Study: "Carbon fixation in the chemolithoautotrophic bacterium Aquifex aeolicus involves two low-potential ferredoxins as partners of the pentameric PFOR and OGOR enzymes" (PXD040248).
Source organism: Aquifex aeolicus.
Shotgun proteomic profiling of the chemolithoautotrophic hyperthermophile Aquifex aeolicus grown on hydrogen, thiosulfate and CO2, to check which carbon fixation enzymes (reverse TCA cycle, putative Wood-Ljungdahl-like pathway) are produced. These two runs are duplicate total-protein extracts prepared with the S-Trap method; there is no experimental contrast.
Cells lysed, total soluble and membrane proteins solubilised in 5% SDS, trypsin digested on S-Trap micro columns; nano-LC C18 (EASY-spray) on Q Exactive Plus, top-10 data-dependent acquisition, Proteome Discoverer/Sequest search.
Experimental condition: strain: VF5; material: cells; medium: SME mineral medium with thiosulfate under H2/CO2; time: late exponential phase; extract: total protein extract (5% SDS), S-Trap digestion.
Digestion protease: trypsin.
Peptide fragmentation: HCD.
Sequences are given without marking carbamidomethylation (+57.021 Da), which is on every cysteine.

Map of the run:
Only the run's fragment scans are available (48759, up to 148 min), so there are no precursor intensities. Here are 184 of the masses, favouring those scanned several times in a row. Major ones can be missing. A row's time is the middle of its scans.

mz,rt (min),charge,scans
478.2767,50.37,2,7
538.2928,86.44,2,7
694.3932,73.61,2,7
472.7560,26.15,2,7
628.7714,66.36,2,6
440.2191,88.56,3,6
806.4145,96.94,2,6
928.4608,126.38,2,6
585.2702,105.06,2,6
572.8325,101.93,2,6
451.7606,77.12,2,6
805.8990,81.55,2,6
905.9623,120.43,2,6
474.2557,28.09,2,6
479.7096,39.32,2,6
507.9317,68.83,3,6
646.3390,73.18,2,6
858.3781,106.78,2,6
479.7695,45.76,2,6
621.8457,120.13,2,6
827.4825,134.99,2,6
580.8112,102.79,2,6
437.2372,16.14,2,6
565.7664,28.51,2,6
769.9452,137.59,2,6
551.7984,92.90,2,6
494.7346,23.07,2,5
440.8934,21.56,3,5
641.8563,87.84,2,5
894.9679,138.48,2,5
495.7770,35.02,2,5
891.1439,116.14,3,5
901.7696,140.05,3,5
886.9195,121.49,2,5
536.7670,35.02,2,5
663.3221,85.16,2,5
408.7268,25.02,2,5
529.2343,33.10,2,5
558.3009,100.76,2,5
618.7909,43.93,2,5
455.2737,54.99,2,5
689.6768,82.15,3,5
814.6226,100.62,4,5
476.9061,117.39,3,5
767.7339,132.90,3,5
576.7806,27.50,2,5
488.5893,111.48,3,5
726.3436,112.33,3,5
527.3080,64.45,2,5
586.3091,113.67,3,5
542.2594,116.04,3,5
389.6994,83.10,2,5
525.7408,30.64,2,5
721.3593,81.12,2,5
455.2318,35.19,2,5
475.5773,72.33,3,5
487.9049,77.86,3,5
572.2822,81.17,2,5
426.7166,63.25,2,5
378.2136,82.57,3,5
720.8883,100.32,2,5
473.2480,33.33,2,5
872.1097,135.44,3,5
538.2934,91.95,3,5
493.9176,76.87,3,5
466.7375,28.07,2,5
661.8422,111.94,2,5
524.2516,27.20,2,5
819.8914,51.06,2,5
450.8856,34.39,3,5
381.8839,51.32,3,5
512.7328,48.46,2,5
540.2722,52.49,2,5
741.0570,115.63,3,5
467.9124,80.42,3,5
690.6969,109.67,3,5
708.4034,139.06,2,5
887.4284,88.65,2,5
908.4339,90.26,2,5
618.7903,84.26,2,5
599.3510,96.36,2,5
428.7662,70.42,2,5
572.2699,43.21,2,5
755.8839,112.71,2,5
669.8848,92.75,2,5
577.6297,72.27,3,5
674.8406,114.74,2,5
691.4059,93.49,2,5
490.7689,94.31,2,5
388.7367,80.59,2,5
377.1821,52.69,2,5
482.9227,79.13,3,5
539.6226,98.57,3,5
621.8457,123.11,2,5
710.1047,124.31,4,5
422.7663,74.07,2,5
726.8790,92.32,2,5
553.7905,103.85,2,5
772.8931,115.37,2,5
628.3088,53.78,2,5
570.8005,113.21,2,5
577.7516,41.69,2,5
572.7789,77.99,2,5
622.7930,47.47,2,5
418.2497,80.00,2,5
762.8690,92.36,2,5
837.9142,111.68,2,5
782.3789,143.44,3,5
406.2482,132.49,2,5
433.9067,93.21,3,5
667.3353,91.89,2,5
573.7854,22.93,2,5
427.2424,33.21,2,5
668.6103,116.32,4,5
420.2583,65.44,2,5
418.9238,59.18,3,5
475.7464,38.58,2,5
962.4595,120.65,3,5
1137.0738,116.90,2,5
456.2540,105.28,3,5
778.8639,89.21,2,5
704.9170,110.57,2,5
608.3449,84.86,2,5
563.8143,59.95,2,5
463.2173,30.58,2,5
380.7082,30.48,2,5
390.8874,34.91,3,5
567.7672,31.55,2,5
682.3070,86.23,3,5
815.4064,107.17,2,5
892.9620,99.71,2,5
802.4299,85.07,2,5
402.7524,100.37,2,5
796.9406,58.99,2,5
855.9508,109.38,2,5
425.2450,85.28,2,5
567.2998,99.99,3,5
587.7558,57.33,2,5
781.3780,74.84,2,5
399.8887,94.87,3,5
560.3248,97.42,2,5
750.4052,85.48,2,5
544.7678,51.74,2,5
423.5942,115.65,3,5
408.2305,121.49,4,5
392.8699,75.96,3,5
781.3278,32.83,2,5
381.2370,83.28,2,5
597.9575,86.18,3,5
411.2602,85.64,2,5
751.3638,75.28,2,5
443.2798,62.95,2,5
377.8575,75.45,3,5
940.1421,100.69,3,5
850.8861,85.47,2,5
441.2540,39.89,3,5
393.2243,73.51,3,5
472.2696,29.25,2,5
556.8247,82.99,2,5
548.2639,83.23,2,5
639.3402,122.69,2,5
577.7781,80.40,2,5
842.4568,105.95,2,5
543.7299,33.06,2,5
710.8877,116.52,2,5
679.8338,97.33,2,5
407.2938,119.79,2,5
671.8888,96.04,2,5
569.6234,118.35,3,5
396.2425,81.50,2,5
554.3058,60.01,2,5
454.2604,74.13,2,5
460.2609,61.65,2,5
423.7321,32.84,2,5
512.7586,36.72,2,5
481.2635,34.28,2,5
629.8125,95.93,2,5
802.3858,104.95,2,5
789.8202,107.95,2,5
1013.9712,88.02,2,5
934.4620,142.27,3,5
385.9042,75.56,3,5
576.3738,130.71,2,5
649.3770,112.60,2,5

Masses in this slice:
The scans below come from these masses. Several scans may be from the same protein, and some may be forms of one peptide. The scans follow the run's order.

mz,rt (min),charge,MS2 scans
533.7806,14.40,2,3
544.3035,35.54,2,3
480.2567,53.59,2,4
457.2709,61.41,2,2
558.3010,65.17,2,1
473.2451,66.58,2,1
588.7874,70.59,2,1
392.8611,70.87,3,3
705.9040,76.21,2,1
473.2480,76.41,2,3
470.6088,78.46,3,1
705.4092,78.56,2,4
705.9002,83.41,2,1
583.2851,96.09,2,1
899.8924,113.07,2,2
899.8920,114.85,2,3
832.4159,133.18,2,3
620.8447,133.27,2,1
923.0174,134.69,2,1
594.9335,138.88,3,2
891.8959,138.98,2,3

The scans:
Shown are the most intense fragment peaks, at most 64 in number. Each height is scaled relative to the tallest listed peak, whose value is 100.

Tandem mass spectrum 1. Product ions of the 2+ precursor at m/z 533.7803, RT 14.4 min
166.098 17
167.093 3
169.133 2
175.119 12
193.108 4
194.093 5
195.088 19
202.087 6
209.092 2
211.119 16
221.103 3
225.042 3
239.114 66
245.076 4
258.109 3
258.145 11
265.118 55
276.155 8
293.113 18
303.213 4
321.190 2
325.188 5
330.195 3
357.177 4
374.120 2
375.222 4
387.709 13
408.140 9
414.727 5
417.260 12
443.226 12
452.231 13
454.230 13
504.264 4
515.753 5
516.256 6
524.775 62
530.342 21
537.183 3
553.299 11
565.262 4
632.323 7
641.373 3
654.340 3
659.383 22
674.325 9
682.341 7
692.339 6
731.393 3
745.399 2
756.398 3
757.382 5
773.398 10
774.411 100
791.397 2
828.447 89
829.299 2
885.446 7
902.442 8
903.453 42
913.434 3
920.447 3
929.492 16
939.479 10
What each peak is: 276.155 -> y2 +EK, 375.222 -> y3 +V, 504.264 -> y4 +E, 632.323 -> y5 +Q, 731.393 -> y6 +V, 828.447 -> y7 +P, 414.727 -> y7++, 929.492 -> y8 +T, 239.114 -> b2 +HT, 692.339 -> b6, 791.397 -> b7 +V, 920.447 -> b8 +E, 258.145 -> y2-H2O, 221.103 -> b2-H2O, 674.325 -> b6-H2O, 773.398 -> b7-H2O, 902.442 -> b8-H2O, 211.119 -> a2, 524.775 -> precursor-H2O++, 325.188 -> int(PVQ), 357.177 -> int(VQE), 454.230 -> int(PVQE), 553.299 -> int(PVQEV), 682.341 -> int(PVQEVE)
Candidate peptides:
1. HTPVQEVEK [confident]
From: Lipoate-protein ligase A (lplA, O67557)

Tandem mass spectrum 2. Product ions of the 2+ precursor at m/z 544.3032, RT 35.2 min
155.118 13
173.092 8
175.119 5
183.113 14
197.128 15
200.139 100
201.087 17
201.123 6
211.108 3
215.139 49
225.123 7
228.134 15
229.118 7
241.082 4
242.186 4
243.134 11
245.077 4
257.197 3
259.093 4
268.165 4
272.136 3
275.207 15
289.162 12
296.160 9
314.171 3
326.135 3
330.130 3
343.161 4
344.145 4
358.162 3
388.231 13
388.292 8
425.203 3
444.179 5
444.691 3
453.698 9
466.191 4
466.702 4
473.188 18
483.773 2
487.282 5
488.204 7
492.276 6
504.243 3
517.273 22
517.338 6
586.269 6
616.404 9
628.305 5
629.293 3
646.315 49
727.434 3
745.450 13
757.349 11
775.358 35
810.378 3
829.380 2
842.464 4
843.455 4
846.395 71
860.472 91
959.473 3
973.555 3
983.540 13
What each peak is: 275.207 -> y2 +KK, 388.292 -> y3 +I, 517.338 -> y4 +E, 616.404 -> y5 +V, 745.450 -> y6 +E, 860.472 -> y7 +D, 973.555 -> y8 +I, 487.282 -> y8++, 228.134 -> b2 +NI, 343.161 -> b3 +D, 257.197 -> y2-H2O, 727.434 -> y6-H2O, 842.464 -> y7-H2O, 211.108 -> b2-NH3, 326.135 -> b3-NH3, 200.139 -> a2, 344.145 -> int(DEV), 358.162 -> int(IDE), 473.188 -> int(DEVE)
Candidate peptides:
1. NIDEVEIKK [confident]
From: Uncharacterized protein aq_142 (aq_142, O66537)
Apparently also in the isolation window: ELAEEEVNR [z=2] - 175.119 -> y1, 243.134 -> b2, 289.162 -> y2, 314.171 -> b3, 388.231 -> y3, 517.273 -> y4, 646.315 -> y5, 775.358 -> y6, 846.395 -> y7

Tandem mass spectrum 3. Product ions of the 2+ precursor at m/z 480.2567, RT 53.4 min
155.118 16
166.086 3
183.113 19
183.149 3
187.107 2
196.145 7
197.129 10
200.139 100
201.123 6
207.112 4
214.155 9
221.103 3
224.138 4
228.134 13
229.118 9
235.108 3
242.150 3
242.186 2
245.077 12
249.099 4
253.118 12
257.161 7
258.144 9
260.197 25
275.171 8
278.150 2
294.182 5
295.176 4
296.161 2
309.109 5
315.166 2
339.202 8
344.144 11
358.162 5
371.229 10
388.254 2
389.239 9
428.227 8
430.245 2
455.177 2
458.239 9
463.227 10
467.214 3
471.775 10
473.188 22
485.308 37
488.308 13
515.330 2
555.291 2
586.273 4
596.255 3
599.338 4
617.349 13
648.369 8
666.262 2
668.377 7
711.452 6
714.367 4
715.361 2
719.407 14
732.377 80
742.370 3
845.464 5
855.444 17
Compared with scan 2, this peptide measures about 128.09 Da lighter. Shared peaks include that scan's b2. Shifted by that mass: that scan's y3 to 260.197 (y2 here), y4 to 389.239 (y3 here), y5 to 488.308 (y4 here), y6 to 617.349 (y5 here), y7 to 732.377 (y6 here).
What each peak is: 260.197 -> y2 +IK, 389.239 -> y3 +E, 488.308 -> y4 +V, 617.349 -> y5 +E, 732.377 -> y6 +D, 845.464 -> y7 +I, 228.134 -> b2 +NI, 242.186 -> y2-H2O, 371.229 -> y3-H2O, 599.338 -> y5-H2O, 714.367 -> y6-H2O, 455.177 -> b4-NH3, 200.139 -> a2, 315.166 -> a3, 201.123 -> int(ID-CO), 229.118 -> int(ID), 245.077 -> int(DE), 344.144 -> int(DEV), 358.162 -> int(IDE), 473.188 -> int(DEVE)
Candidate peptides:
1. NIDEVEIK [confident]
From: Uncharacterized protein aq_142 (aq_142, O66537)
Apparently also in the isolation window: QLAYPIQK [z=2] - 242.150 -> b2, 275.171 -> y2, 388.254 -> y3, 485.308 -> y4, 648.369 -> y5, 719.407 -> y6

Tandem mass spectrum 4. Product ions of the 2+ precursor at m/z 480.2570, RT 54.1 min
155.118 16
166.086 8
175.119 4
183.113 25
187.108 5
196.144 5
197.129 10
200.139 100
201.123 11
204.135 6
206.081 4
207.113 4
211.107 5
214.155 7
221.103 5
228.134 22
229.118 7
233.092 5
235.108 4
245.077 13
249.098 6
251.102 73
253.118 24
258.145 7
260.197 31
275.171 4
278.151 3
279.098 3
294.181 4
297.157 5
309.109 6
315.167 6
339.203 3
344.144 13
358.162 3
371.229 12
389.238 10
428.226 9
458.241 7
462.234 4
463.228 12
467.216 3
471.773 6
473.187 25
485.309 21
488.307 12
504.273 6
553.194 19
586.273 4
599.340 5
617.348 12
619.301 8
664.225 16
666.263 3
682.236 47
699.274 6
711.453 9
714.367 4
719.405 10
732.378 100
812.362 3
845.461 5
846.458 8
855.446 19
Same precursor as scan 3. Recurring here: that scan's b2, y2, y3, y4, y5, y6 and y7.
What each peak is: 260.197 -> y2 +IK, 389.238 -> y3 +E, 488.307 -> y4 +V, 617.348 -> y5 +E, 732.378 -> y6 +D, 845.461 -> y7 +I, 228.134 -> b2 +NI, 371.229 -> y3-H2O, 599.340 -> y5-H2O, 714.367 -> y6-H2O, 211.107 -> b2-NH3, 200.139 -> a2, 315.167 -> a3, 344.144 -> int(DEV), 358.162 -> int(IDE), 473.187 -> int(DEVE)
Candidate peptides:
1. NIDEVEIK [confident]
From: Uncharacterized protein aq_142 (aq_142, O66537)

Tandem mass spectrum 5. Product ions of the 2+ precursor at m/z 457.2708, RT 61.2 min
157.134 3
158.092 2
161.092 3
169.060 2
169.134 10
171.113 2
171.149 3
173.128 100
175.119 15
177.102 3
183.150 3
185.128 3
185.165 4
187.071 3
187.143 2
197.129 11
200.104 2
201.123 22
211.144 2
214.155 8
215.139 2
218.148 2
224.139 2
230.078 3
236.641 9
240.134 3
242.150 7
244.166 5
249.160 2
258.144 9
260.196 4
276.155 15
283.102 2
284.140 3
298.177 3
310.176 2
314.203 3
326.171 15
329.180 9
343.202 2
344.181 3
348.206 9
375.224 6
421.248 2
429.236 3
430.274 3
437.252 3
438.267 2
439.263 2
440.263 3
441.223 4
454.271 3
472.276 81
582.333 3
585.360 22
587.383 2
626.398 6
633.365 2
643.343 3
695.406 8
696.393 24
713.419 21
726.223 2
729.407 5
What each peak is: 276.155 -> y2 +EK, 375.224 -> y3 +V, 472.276 -> y4 +P, 236.641 -> y4++, 585.360 -> y5 +I, 713.419 -> y6 +Q, 201.123 -> b2 +SL, 329.180 -> b3 +Q, 258.144 -> y2-H2O, 454.271 -> y4-H2O, 695.406 -> y6-H2O, 696.393 -> y6-NH3, 348.206 -> y6-H2O++, 173.128 -> a2, 169.134 -> int(PV-CO), 183.150 -> int(IP-CO), 197.129 -> int(PV), 211.144 -> int(IP), 214.155 -> int(LQ-CO), 242.150 -> int(LQ), 326.171 -> int(PVE)
Candidate peptides:
1. SLQIPVEK [confident]
From: Lipoate-protein ligase A (lplA, O67557)

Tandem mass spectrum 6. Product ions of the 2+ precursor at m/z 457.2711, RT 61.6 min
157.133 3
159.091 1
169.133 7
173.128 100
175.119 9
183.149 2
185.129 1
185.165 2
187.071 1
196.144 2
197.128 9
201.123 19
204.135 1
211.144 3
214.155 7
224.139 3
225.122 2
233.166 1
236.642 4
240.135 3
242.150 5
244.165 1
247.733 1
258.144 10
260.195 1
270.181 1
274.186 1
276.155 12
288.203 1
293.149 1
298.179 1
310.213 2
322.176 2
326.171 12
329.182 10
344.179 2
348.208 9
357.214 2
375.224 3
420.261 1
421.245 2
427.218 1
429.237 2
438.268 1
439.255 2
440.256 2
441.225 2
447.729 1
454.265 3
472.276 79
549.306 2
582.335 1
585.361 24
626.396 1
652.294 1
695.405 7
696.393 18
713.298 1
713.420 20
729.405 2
Same precursor as scan 5 and at about the same time. The peaks in common include that scan's b2, b3, y2, y3, y4, y4++, y5 and y6.
What each peak is: 276.155 -> y2 +EK, 375.224 -> y3 +V, 472.276 -> y4 +P, 236.642 -> y4++, 585.361 -> y5 +I, 713.420 -> y6 +Q, 357.214 -> y6++, 201.123 -> b2 +SL, 329.182 -> b3 +Q, 258.144 -> y2-H2O, 454.265 -> y4-H2O, 695.405 -> y6-H2O, 696.393 -> y6-NH3, 348.208 -> y6-H2O++, 173.128 -> a2, 169.133 -> int(PV-CO), 183.149 -> int(IP-CO), 197.128 -> int(PV), 211.144 -> int(IP), 214.155 -> int(LQ-CO), 242.150 -> int(LQ), 310.213 -> int(IPV), 326.171 -> int(PVE), 438.268 -> int(QIPV), 439.255 -> int(IPVE)
Candidate peptides:
1. SLQIPVEK [confident]
From: Lipoate-protein ligase A (lplA, O67557)

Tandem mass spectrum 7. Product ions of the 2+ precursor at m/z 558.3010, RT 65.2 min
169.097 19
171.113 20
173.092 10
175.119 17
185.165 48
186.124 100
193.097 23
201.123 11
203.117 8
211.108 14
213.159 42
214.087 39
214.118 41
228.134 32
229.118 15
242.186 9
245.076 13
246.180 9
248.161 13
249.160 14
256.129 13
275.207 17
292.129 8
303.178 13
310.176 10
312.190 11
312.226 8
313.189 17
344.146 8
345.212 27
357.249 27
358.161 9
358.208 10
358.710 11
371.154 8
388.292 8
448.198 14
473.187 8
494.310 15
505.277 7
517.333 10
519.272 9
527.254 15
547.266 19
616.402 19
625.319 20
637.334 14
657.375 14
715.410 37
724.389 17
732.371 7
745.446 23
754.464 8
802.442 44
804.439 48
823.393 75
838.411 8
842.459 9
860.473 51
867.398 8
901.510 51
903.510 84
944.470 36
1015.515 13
Compared with scan 2, the neutral mass is about 28.00 Da heavier. Shared peaks include scan 2's y2, y3, y4, y5, y6 and y7. Shifted by that mass: that scan's b2 to 256.129, b3 to 371.154.
What each peak is: 275.207 -> y2 +KK, 388.292 -> y3 +I, 517.333 -> y4 +E, 616.402 -> y5 +V, 745.446 -> y6 +E, 860.473 -> y7 +D, 256.129 -> b2 +[Formyl]-NI, 371.154 -> b3 +D, 842.459 -> y7-H2O, 228.134 -> a2
Candidate peptides:
1. [Formyl]-NIDEVEIKK [possible]
From: Uncharacterized protein aq_142 (aq_142, O66537), if the peptide is right

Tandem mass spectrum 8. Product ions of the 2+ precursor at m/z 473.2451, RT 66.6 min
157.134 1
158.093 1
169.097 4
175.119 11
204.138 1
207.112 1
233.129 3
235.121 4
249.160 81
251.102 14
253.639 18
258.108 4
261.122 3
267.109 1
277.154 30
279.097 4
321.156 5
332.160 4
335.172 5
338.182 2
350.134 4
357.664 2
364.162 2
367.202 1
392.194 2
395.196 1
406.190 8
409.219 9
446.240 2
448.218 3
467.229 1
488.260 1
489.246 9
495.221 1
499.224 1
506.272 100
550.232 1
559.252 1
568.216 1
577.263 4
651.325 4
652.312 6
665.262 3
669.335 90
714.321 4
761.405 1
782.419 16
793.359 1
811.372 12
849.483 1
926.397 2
What each peak is: 175.119 -> y1 +R, 338.182 -> y2 +Y, 409.219 -> y3 +A, 506.272 -> y4 +P, 253.639 -> y4++, 669.335 -> y5 +Y, 335.172 -> y5++, 782.419 -> y6 +L, 277.154 -> b2 +YL, 158.093 -> y1-NH3, 321.156 -> y2-NH3, 392.194 -> y3-NH3, 488.260 -> y4-H2O, 489.246 -> y4-NH3, 652.312 -> y5-NH3, 249.160 -> a2, 169.097 -> int(PA), 233.129 -> int(YP-CO), 261.122 -> int(YP), 332.160 -> int(YPA), 495.221 -> int(YPAY)
Candidate peptides:
1. YLYPAYR [confident]
From: Uncharacterized protein aq_142 (aq_142, O66537)
Apparently also in the isolation window: AADYADPHEWDK [z=3] - 258.108 -> b3, 448.218 -> y3, 577.263 -> y4, 714.321 -> y5, 811.372 -> y6, 926.397 -> y7

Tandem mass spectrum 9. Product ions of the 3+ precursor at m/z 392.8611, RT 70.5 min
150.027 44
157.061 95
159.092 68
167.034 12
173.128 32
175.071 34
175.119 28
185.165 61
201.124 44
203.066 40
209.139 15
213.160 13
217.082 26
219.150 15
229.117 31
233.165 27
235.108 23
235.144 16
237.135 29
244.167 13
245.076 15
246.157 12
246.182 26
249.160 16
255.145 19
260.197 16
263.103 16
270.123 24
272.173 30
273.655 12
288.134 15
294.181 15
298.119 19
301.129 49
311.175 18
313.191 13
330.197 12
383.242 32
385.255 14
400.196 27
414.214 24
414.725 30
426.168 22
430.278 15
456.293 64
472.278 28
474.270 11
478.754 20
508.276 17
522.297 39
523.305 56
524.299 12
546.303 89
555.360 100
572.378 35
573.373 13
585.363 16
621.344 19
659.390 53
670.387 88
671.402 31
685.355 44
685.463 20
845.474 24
What each peak is: 246.182 -> y2 +VK, 383.242 -> y3 +H, 546.303 -> y4 +Y, 273.655 -> y4++, 659.390 -> y5 +I, 330.197 -> y5++, 845.474 -> y6 +W, 203.066 -> b2 +SD, 414.725 -> y6-NH3++, 478.754 -> y7-H2O++, 175.071 -> a2, 400.196 -> int(YHV), 414.214 -> int(IYH), 159.092 -> imm W
Candidate peptides:
1. SDEWIYHVK [confident]
From: Lipoate-protein ligase A (lplA, O67557)
Apparently also in the isolation window: IDVAIPR [z=2] - 175.119 -> y1, 229.117 -> b2, 272.173 -> y2, 385.255 -> y3, 456.293 -> y4, 555.360 -> y5, 670.387 -> y6

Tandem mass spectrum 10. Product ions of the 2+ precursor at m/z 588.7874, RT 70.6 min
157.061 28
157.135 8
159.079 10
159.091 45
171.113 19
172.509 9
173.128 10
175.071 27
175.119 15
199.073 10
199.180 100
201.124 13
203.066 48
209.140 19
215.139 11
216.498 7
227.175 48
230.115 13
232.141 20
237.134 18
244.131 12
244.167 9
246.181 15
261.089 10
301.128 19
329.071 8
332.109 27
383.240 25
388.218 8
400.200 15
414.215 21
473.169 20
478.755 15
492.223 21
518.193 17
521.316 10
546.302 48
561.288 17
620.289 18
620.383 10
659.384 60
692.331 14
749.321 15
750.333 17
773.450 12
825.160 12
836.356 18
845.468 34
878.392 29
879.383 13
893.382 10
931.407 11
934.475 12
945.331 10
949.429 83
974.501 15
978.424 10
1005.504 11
Same neutral mass as scan 9, at another charge and at about the same time. Recurring here: that scan's b2, y2, y3, y4, y5 and y6.
What each peak is: 246.181 -> y2 +VK, 383.240 -> y3 +H, 546.302 -> y4 +Y, 659.384 -> y5 +I, 845.468 -> y6 +W, 974.501 -> y7 +E, 203.066 -> b2 +SD, 332.109 -> b3 +E, 518.193 -> b4 +W, 478.755 -> y7-H2O++, 175.071 -> a2, 400.200 -> int(YHV), 414.215 -> int(IYH), 159.091 -> imm W
Candidate peptides:
1. SDEWIYHVK [confident]
From: Lipoate-protein ligase A (lplA, O67557)

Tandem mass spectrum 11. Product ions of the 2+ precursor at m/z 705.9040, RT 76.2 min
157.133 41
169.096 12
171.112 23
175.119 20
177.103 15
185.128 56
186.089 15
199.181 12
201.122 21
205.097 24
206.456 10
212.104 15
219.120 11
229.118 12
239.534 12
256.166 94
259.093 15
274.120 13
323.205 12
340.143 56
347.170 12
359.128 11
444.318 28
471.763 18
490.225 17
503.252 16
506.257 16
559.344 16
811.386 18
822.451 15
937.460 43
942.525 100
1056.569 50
What each peak is: 444.318 -> y4, 559.344 -> y5 +N[Deamidated], 942.525 -> y9, 471.763 -> y9++, 1056.569 -> y10 +N, 185.128 -> b2 +AI, 256.166 -> b3 +A, 157.133 -> a2, 171.112 -> int(AV), 212.104 -> int(NP)
Candidate peptides:
1. AIAVNPNTAN[Deamidated]VVVK [likely]
From: Uncharacterized protein aq_142 (aq_142, O66537), if the peptide is right

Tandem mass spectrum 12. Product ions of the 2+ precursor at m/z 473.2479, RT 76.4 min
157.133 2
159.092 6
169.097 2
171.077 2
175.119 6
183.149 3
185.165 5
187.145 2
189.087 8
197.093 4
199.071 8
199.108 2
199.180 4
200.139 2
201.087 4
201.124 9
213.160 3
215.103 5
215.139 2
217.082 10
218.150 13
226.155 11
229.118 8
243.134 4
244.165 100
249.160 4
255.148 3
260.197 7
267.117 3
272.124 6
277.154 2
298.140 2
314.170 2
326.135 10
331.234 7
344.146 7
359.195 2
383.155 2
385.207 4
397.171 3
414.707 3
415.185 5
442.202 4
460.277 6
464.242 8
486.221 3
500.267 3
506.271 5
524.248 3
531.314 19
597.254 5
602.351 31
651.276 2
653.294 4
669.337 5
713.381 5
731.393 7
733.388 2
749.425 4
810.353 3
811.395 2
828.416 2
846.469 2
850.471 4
Same precursor as scan 8, but 10 min later. Recurring here: scan 8's b2, y1, y4 and y5.
What each peak is: 175.119 -> y1 +R, 506.271 -> y4 +PAY, 669.337 -> y5 +Y, 277.154 -> b2 +YL, 249.160 -> a2, 464.242 -> precursor-H2O++
Candidate peptides:
1. YLYPAYR [likely]
From: Uncharacterized protein aq_142 (aq_142, O66537), if the peptide is right

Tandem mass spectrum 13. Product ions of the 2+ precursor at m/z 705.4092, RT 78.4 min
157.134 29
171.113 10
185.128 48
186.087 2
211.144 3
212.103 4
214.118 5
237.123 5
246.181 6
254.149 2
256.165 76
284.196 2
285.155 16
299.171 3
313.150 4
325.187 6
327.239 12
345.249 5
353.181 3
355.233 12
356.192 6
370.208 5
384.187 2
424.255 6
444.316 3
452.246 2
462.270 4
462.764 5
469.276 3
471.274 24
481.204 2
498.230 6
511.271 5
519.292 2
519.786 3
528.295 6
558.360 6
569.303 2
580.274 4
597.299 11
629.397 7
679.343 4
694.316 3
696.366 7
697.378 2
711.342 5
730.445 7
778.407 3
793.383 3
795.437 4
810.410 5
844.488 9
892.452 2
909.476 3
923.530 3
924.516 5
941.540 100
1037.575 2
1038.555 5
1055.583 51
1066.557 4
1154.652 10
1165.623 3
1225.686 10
What each peak is: 246.181 -> y2 +VK, 345.249 -> y3 +V, 444.316 -> y4 +V, 558.360 -> y5 +N, 629.397 -> y6 +A, 730.445 -> y7 +T, 844.488 -> y8 +N, 941.540 -> y9 +P, 471.274 -> y9++, 1055.583 -> y10 +N, 528.295 -> y10++, 1154.652 -> y11 +V, 1225.686 -> y12 +A, 185.128 -> b2 +AI, 256.165 -> b3 +A, 355.233 -> b4 +V, 469.276 -> b5 +N, 327.239 -> y3-H2O, 923.530 -> y9-H2O, 924.516 -> y9-NH3, 462.270 -> y9-H2O++, 462.764 -> y9-NH3++, 1037.575 -> y10-H2O, 1038.555 -> y10-NH3, 519.292 -> y10-H2O++, 519.786 -> y10-NH3++, 452.246 -> b5-NH3, 157.134 -> a2, 171.113 -> int(AV), 186.087 -> int(AN), 212.103 -> int(NP), 214.118 -> int(VN), 284.196 -> int(IAV), 285.155 -> int(AVN), 313.150 -> int(PNT), 384.187 -> int(PNTA), 498.230 -> int(PNTAN), 597.299 -> int(PNTANV)
Candidate peptides:
1. AIAVNPNTANVVVK [confident]
From: Uncharacterized protein aq_142 (aq_142, O66537)

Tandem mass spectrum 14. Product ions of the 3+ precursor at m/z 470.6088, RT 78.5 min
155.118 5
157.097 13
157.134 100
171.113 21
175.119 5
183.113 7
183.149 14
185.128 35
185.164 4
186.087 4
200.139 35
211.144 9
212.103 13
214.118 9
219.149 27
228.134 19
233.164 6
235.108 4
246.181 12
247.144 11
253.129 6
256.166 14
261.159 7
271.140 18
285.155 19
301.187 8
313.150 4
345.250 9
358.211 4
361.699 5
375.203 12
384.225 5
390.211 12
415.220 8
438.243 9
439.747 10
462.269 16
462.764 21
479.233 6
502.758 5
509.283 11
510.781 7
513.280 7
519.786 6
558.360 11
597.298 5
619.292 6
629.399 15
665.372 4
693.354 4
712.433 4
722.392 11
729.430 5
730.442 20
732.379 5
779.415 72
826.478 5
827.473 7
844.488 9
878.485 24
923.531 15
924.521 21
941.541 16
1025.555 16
Same neutral mass as scan 13, at another charge and at about the same time. The peaks in common include scan 13's b3, y2, y3, y5, y6, y7, y8 and y9.
What each peak is: 246.181 -> y2 +VK, 345.250 -> y3 +V, 558.360 -> y5 +NV, 629.399 -> y6 +A, 730.442 -> y7 +T, 844.488 -> y8 +N, 941.541 -> y9 +P, 185.128 -> b2 +AI, 256.166 -> b3 +A, 712.433 -> y7-H2O, 826.478 -> y8-H2O, 923.531 -> y9-H2O, 924.521 -> y9-NH3, 462.269 -> y9-H2O++, 462.764 -> y9-NH3++, 519.786 -> y10-NH3++, 157.134 -> a2, 285.155 -> int(AVN), 313.150 -> int(PNT), 384.225 -> int(ANVV), 597.298 -> int(PNTANV)
Candidate peptides:
1. AIAVNPNTANVVVK [confident]
From: Uncharacterized protein aq_142 (aq_142, O66537)

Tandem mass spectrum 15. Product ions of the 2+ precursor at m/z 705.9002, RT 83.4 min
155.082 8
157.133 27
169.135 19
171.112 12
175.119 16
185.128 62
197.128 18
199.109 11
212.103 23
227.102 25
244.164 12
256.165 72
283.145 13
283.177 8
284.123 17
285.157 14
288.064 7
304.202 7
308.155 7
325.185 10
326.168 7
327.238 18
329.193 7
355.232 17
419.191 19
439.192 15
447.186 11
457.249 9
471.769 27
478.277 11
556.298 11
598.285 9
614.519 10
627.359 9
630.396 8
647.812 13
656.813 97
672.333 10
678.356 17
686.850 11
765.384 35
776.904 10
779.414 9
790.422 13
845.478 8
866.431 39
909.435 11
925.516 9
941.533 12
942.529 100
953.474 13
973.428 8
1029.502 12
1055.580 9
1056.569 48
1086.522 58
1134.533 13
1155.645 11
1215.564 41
What each peak is: 845.478 -> y8, 942.529 -> y9 +P, 471.769 -> y9++, 1056.569 -> y10 +N, 1155.645 -> y11 +V, 185.128 -> b2 +AI, 256.165 -> b3 +A, 355.232 -> b4 +V, 327.238 -> y3-H2O, 925.516 -> y9-NH3, 157.133 -> a2, 285.157 -> int(AVN), 598.285 -> int(PNTAN[Deamidated]V)
Candidate peptides:
1. AIAVNPNTAN[Deamidated]VVVK [possible]
2. AIAVNPN[Deamidated]TANVVVK [unlikely]
From: Uncharacterized protein aq_142 (aq_142, O66537), if the peptide is right

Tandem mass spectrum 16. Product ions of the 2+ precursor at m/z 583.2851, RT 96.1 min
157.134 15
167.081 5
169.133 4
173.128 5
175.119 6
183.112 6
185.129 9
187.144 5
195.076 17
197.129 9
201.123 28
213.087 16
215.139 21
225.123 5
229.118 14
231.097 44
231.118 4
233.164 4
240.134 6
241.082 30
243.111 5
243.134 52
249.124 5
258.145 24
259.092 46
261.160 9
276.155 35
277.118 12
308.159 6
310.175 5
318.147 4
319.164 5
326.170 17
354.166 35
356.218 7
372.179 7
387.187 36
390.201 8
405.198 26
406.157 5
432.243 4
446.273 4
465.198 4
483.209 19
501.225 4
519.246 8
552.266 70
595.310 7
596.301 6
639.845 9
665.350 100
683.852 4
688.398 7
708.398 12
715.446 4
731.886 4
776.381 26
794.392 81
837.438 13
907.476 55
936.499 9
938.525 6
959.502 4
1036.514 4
What each peak is: 276.155 -> y2 +EK, 405.198 -> y3 +E, 552.266 -> y4 +F, 665.350 -> y5 +L, 794.392 -> y6 +E, 907.476 -> y7 +L, 1036.514 -> y8 +E, 259.092 -> b2 +EE, 372.179 -> b3 +L, 258.145 -> y2-H2O, 387.187 -> y3-H2O, 776.381 -> y6-H2O, 241.082 -> b2-H2O, 354.166 -> b3-H2O, 483.209 -> b4-H2O, 231.097 -> a2, 215.139 -> int(EL-CO), 225.123 -> int(EL-H2O), 233.164 -> int(LF-CO), 243.134 -> int(EL), 249.124 -> int(FE-CO), 261.160 -> int(LF), 277.118 -> int(FE), 356.218 -> int(LEL), 390.201 -> int(ELF), 519.246 -> int(ELFE)
Candidate peptides:
1. EELELFEEK [confident]
From: Lipoate-protein ligase A (lplA, O67557)
Apparently also in the isolation window: EVVELYLGDK [z=2] - 229.118 -> b2, 319.164 -> y3, 432.243 -> y4, 595.310 -> y5, 837.438 -> y7, 936.499 -> y8

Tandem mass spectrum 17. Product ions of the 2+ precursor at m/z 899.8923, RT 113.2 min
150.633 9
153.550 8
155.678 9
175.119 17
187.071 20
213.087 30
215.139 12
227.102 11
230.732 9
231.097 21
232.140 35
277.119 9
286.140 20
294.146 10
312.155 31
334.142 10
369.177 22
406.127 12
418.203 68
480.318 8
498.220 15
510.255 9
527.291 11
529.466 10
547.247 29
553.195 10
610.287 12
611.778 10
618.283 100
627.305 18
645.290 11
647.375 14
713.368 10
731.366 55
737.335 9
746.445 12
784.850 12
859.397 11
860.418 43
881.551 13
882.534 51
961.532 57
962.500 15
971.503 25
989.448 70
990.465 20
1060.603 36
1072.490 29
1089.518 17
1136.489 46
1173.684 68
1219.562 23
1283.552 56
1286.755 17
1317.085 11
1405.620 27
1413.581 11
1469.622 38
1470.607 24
What each peak is: 175.119 -> y1 +R, 232.140 -> y2 +G, 418.203 -> y4 +GE, 547.247 -> y5 +E, 618.283 -> y6 +A, 731.366 -> y7 +I, 860.418 -> y8 +E, 989.448 -> y9 +E, 1136.489 -> y10 +M[Oxidation], 1283.552 -> y11 +F, 1469.622 -> y13 +GE, 784.850 -> y14++ +V, 231.097 -> b2 +ET, 1072.490 -> y10-CH4SO, 1219.562 -> y11-CH4SO, 1405.620 -> y13-CH4SO, 213.087 -> b2-H2O, 312.155 -> b3-H2O, 369.177 -> b4-H2O, 498.220 -> b5-H2O, 645.290 -> b6-H2O, 187.071 -> int(GE), 277.119 -> int(EF), 286.140 -> int(VGE), 334.142 -> int(GEF), 406.127 -> int(M[Oxidation]EE), 553.195 -> int(EFM[Oxidation]E)
Candidate peptides:
1. ETVGEFM[Oxidation]EEIAEGEGR [confident]
From: Uncharacterized protein aq_142 (aq_142, O66537)

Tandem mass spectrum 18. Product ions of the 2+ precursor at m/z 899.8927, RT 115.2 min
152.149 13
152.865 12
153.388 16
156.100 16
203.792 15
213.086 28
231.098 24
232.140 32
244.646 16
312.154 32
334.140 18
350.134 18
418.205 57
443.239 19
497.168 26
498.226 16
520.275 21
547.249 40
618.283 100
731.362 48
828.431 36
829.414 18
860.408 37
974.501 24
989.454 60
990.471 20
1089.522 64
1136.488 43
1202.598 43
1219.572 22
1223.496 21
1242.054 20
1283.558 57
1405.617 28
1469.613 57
Same precursor as scan 17, but 2 min later. Recurring here: that scan's y5, y6, y7, y8, y9, y10, y11 and y13.
What each peak is: 232.140 -> y2 +GR, 418.205 -> y4 +GE, 547.249 -> y5 +E, 618.283 -> y6 +A, 731.362 -> y7 +I, 860.408 -> y8 +E, 989.454 -> y9 +E, 1136.488 -> y10 +M[Oxidation], 1283.558 -> y11 +F, 1469.613 -> y13 +GE, 231.098 -> b2 +ET, 1405.617 -> y13-CH4SO, 213.086 -> b2-H2O, 312.154 -> b3-H2O, 334.140 -> int(GEF)
Candidate peptides:
1. ETVGEFM[Oxidation]EEIAEGEGR [confident]
From: Uncharacterized protein aq_142 (aq_142, O66537)

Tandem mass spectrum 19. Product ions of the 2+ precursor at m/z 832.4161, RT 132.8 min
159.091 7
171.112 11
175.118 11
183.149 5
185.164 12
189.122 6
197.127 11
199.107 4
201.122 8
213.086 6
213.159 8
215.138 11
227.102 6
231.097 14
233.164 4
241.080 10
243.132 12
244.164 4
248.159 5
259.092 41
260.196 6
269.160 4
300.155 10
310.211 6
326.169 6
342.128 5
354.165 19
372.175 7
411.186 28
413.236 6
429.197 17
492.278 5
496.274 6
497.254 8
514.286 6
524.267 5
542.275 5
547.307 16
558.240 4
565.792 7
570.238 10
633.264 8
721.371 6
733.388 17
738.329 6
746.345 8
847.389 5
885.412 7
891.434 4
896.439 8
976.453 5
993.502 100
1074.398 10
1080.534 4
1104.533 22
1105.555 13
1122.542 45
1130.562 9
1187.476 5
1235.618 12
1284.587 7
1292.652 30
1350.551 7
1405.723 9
What each peak is: 248.159 -> y2 +TK, 547.307 -> y5 +GEL, 733.388 -> y6 +W, 896.439 -> y7 +Y, 993.502 -> y8 +P, 497.254 -> y8++, 1122.542 -> y9 +E, 1235.618 -> y10 +I, 1292.652 -> y11 +G, 1405.723 -> y12 +L, 259.092 -> b2 +EE, 372.175 -> b3 +L, 429.197 -> b4 +G, 542.275 -> b5 +I, 1104.533 -> y9-H2O, 241.080 -> b2-H2O, 354.165 -> b3-H2O, 411.186 -> b4-H2O, 524.267 -> b5-H2O, 231.097 -> a2, 514.286 -> a5, 171.112 -> int(LG), 197.127 -> int(LT-H2O), 199.107 -> int(EP-CO), 215.138 -> int(LT), 227.102 -> int(EP), 243.132 -> int(EL), 300.155 -> int(ELG), 413.236 -> int(ELGI), 633.264 -> int(PYWGE), 746.345 -> int(PYWGEL), 159.091 -> imm W
Candidate peptides:
1. EELGIEPYWGELTK [confident]
From: Lipoate-protein ligase A (lplA, O67557)

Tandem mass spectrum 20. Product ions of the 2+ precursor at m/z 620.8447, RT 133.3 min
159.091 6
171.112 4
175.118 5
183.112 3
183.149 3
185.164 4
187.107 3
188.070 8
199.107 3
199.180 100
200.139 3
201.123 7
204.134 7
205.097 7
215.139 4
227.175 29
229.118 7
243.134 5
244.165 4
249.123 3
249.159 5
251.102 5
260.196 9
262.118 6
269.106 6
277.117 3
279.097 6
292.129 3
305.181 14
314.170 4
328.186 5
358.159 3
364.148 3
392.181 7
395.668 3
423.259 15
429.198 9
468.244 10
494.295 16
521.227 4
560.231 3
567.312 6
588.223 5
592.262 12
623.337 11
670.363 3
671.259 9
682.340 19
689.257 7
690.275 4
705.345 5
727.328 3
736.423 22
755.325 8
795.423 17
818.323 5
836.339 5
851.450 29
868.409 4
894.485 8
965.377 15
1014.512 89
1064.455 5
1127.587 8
What each peak is: 260.196 -> y2 +LK, 423.259 -> y3 +Y, 494.295 -> y4 +A, 623.337 -> y5 +E, 736.423 -> y6 +L, 851.450 -> y7 +D, 1014.512 -> y8 +Y, 1127.587 -> y9 +I, 227.175 -> b2 +LI, 199.180 -> a2, 201.123 -> int(DL-CO), 215.139 -> int(LE-CO), 229.118 -> int(DL), 243.134 -> int(LE), 251.102 -> int(YD-CO), 279.097 -> int(YD), 314.170 -> int(LEA), 358.159 -> int(DLE), 364.148 -> int(EAY), 392.181 -> int(IYD), 429.198 -> int(DLEA), 521.227 -> int(YDLE)
Candidate peptides:
1. LIYDLEAYLK [confident]
From: Lipoate-protein ligase A (lplA, O67557)
Apparently also in the isolation window: MHDGFTFEVLDVYTGK [z=3] - 204.134 -> y2, 269.106 -> b2, 305.181 -> y3, 468.244 -> y4, 567.312 -> y5, 588.223 -> b5, 682.340 -> y6, 795.423 -> y7, 836.339 -> b7, 894.485 -> y8, 965.377 -> b8

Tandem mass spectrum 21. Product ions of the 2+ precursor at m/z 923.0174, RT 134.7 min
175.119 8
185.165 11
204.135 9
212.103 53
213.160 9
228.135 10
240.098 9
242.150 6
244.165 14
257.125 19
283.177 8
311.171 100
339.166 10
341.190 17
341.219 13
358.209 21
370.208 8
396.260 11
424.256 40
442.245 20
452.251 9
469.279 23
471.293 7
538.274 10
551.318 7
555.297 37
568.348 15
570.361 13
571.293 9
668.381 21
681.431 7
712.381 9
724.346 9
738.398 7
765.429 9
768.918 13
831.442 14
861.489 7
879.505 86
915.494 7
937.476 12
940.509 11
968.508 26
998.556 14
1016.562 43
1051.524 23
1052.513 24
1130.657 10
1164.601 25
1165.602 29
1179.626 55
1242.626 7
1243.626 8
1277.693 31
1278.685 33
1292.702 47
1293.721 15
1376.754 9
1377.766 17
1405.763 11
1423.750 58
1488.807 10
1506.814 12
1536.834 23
What each peak is: 244.165 -> y2 +PK, 358.209 -> y3 +N, 471.293 -> y4 +I, 765.429 -> y6 +FF, 937.476 -> y8 +GD, 1051.524 -> y9 +N, 1164.601 -> y10 +I, 1277.693 -> y11 +I, 1376.754 -> y12 +V, 213.160 -> b2 +VL, 341.219 -> b3 +Q, 469.279 -> b4 +Q, 568.348 -> b5 +V, 681.431 -> b6 +I, 452.251 -> b4-NH3, 551.318 -> b5-NH3, 185.165 -> a2, 1165.602 -> y10 isotope, 1278.685 -> y11 isotope
Candidate peptides:
1. VLQQVIINGDFFINPK [confident]
From: Lipoate-protein ligase A (lplA, O67557)

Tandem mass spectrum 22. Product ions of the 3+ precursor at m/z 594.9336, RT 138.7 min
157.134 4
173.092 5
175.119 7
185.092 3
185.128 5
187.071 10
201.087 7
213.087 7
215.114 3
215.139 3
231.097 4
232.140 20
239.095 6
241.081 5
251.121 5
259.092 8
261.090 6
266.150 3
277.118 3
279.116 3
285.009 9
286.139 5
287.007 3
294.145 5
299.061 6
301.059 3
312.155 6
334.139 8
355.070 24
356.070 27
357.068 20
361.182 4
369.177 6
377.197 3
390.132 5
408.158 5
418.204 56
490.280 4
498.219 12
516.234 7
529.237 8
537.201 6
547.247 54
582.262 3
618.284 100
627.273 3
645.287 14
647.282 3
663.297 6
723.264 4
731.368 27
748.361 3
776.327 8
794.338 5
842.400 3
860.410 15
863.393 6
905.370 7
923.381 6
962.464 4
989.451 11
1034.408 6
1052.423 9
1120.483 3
Against scan 17, the neutral mass is about 15.99 Da lighter. The peaks in common include scan 17's y1, y2, y4, y5, y6, y7, y8 and y9. Moved by the same mass: scan 17's y10 to 1120.483.
What each peak is: 175.119 -> y1 +R, 232.140 -> y2 +G, 361.182 -> y3 +E, 418.204 -> y4 +G, 547.247 -> y5 +E, 618.284 -> y6 +A, 731.368 -> y7 +I, 860.410 -> y8 +E, 989.451 -> y9 +E, 1120.483 -> y10 +M, 231.097 -> b2 +ET, 516.234 -> b5 +VGE, 663.297 -> b6 +F, 794.338 -> b7 +M, 923.381 -> b8 +E, 1052.423 -> b9 +E, 215.114 -> y2-NH3, 529.237 -> y5-H2O, 842.400 -> y8-H2O, 213.087 -> b2-H2O, 312.155 -> b3-H2O, 369.177 -> b4-H2O, 498.219 -> b5-H2O, 645.287 -> b6-H2O, 776.327 -> b7-H2O, 905.370 -> b8-H2O, 1034.408 -> b9-H2O, 157.134 -> int(IA-CO), 173.092 -> int(AE-CO), 185.128 -> int(IA), 187.071 -> int(GE), 201.087 -> int(AE), 241.081 -> int(EE-H2O), 251.121 -> int(FM-CO), 259.092 -> int(EE), 261.090 -> int(ME), 277.118 -> int(EF), 279.116 -> int(FM), 286.139 -> int(VGE), 334.139 -> int(GEF), 390.132 -> int(MEE), 408.158 -> int(EFM), 537.201 -> int(EFME)
Candidate peptides:
1. ETVGEFMEEIAEGEGR [confident]
From: Uncharacterized protein aq_142 (aq_142, O66537)

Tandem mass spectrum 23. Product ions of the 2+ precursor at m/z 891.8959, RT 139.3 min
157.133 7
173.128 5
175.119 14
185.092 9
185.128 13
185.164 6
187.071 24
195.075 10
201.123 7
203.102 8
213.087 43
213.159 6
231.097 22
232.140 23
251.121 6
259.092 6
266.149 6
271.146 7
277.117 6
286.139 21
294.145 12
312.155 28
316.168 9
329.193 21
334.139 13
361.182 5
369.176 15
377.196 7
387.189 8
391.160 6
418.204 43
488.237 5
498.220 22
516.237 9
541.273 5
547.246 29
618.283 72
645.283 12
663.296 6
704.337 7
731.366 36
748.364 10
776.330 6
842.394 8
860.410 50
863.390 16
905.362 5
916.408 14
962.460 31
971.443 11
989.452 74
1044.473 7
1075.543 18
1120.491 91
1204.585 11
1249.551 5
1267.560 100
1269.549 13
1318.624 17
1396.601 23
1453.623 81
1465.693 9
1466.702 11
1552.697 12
The same neutral mass as scan 22, in a different charge state. Recurring here: that scan's y3, y4, y5, y6, y7, y8, y9 and y10.
What each peak is: 175.119 -> y1 +R, 232.140 -> y2 +G, 361.182 -> y3 +E, 418.204 -> y4 +G, 547.246 -> y5 +E, 618.283 -> y6 +A, 731.366 -> y7 +I, 860.410 -> y8 +E, 989.452 -> y9 +E, 1120.491 -> y10 +M, 1267.560 -> y11 +F, 1396.601 -> y12 +E, 1453.623 -> y13 +G, 1552.697 -> y14 +V, 231.097 -> b2 +ET, 387.189 -> b4 +VG, 663.296 -> b6 +EF, 842.394 -> y8-H2O, 971.443 -> y9-H2O, 1249.551 -> y11-H2O, 213.087 -> b2-H2O, 312.155 -> b3-H2O, 369.176 -> b4-H2O, 498.220 -> b5-H2O, 645.283 -> b6-H2O, 776.330 -> b7-H2O, 905.362 -> b8-H2O, 203.102 -> a2, 157.133 -> int(IA-CO), 173.128 -> int(TV-CO), 185.128 -> int(IA), 187.071 -> int(GE), 201.123 -> int(TV), 259.092 -> int(EE), 277.117 -> int(EF), 286.139 -> int(VGE), 334.139 -> int(GEF)
Candidate peptides:
1. ETVGEFMEEIAEGEGR [confident]
From: Uncharacterized protein aq_142 (aq_142, O66537)

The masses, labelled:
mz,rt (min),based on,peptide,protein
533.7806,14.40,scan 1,HTPVQEVEK,lplA
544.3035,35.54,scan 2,NIDEVEIKK,aq_142
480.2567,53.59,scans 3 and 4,NIDEVEIK,aq_142
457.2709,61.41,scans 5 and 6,SLQIPVEK,lplA
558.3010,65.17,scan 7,[Formyl]-NIDEVEIKK (uncertain),"aq_142, if the peptide is right"
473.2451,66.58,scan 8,YLYPAYR,aq_142
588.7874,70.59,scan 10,SDEWIYHVK,lplA
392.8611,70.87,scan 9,SDEWIYHVK,lplA
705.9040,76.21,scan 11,AIAVNPNTAN[Deamidated]VVVK (uncertain),"aq_142, if the peptide is right"
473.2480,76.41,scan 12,YLYPAYR (uncertain),"aq_142, if the peptide is right"
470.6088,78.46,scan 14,AIAVNPNTANVVVK,aq_142
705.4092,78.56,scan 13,AIAVNPNTANVVVK,aq_142
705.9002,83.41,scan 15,AIAVNPNTAN[Deamidated]VVVK (only a guess),"aq_142, if the peptide is right"
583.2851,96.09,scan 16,EELELFEEK,lplA
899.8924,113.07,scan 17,ETVGEFM[Oxidation]EEIAEGEGR,aq_142
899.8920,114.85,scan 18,ETVGEFM[Oxidation]EEIAEGEGR,aq_142
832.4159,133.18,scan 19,EELGIEPYWGELTK,lplA
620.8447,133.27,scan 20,LIYDLEAYLK,lplA
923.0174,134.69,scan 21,VLQQVIINGDFFINPK,lplA
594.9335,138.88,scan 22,ETVGEFMEEIAEGEGR,aq_142
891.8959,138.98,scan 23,ETVGEFMEEIAEGEGR,aq_142

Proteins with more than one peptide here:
- Scans 1, 5, 6, 9, 10, 16, 19, 20 and 21: 7 peptides of Lipoate-protein ligase A (lplA, O67557). These scans cover residues 231-238, 277-299, 305-313, 345-360 and 362-380 of its 788 residues.
- Scans 2, 3, 4, 8, 13, 14, 17, 18, 22 and 23: 5 peptides of Uncharacterized protein aq_142 (aq_142, O66537). These scans cover residues 30-45, 50-56 and 88-110 of its 146 residues. Scans 7, 11, 12 and 15 may belong here too.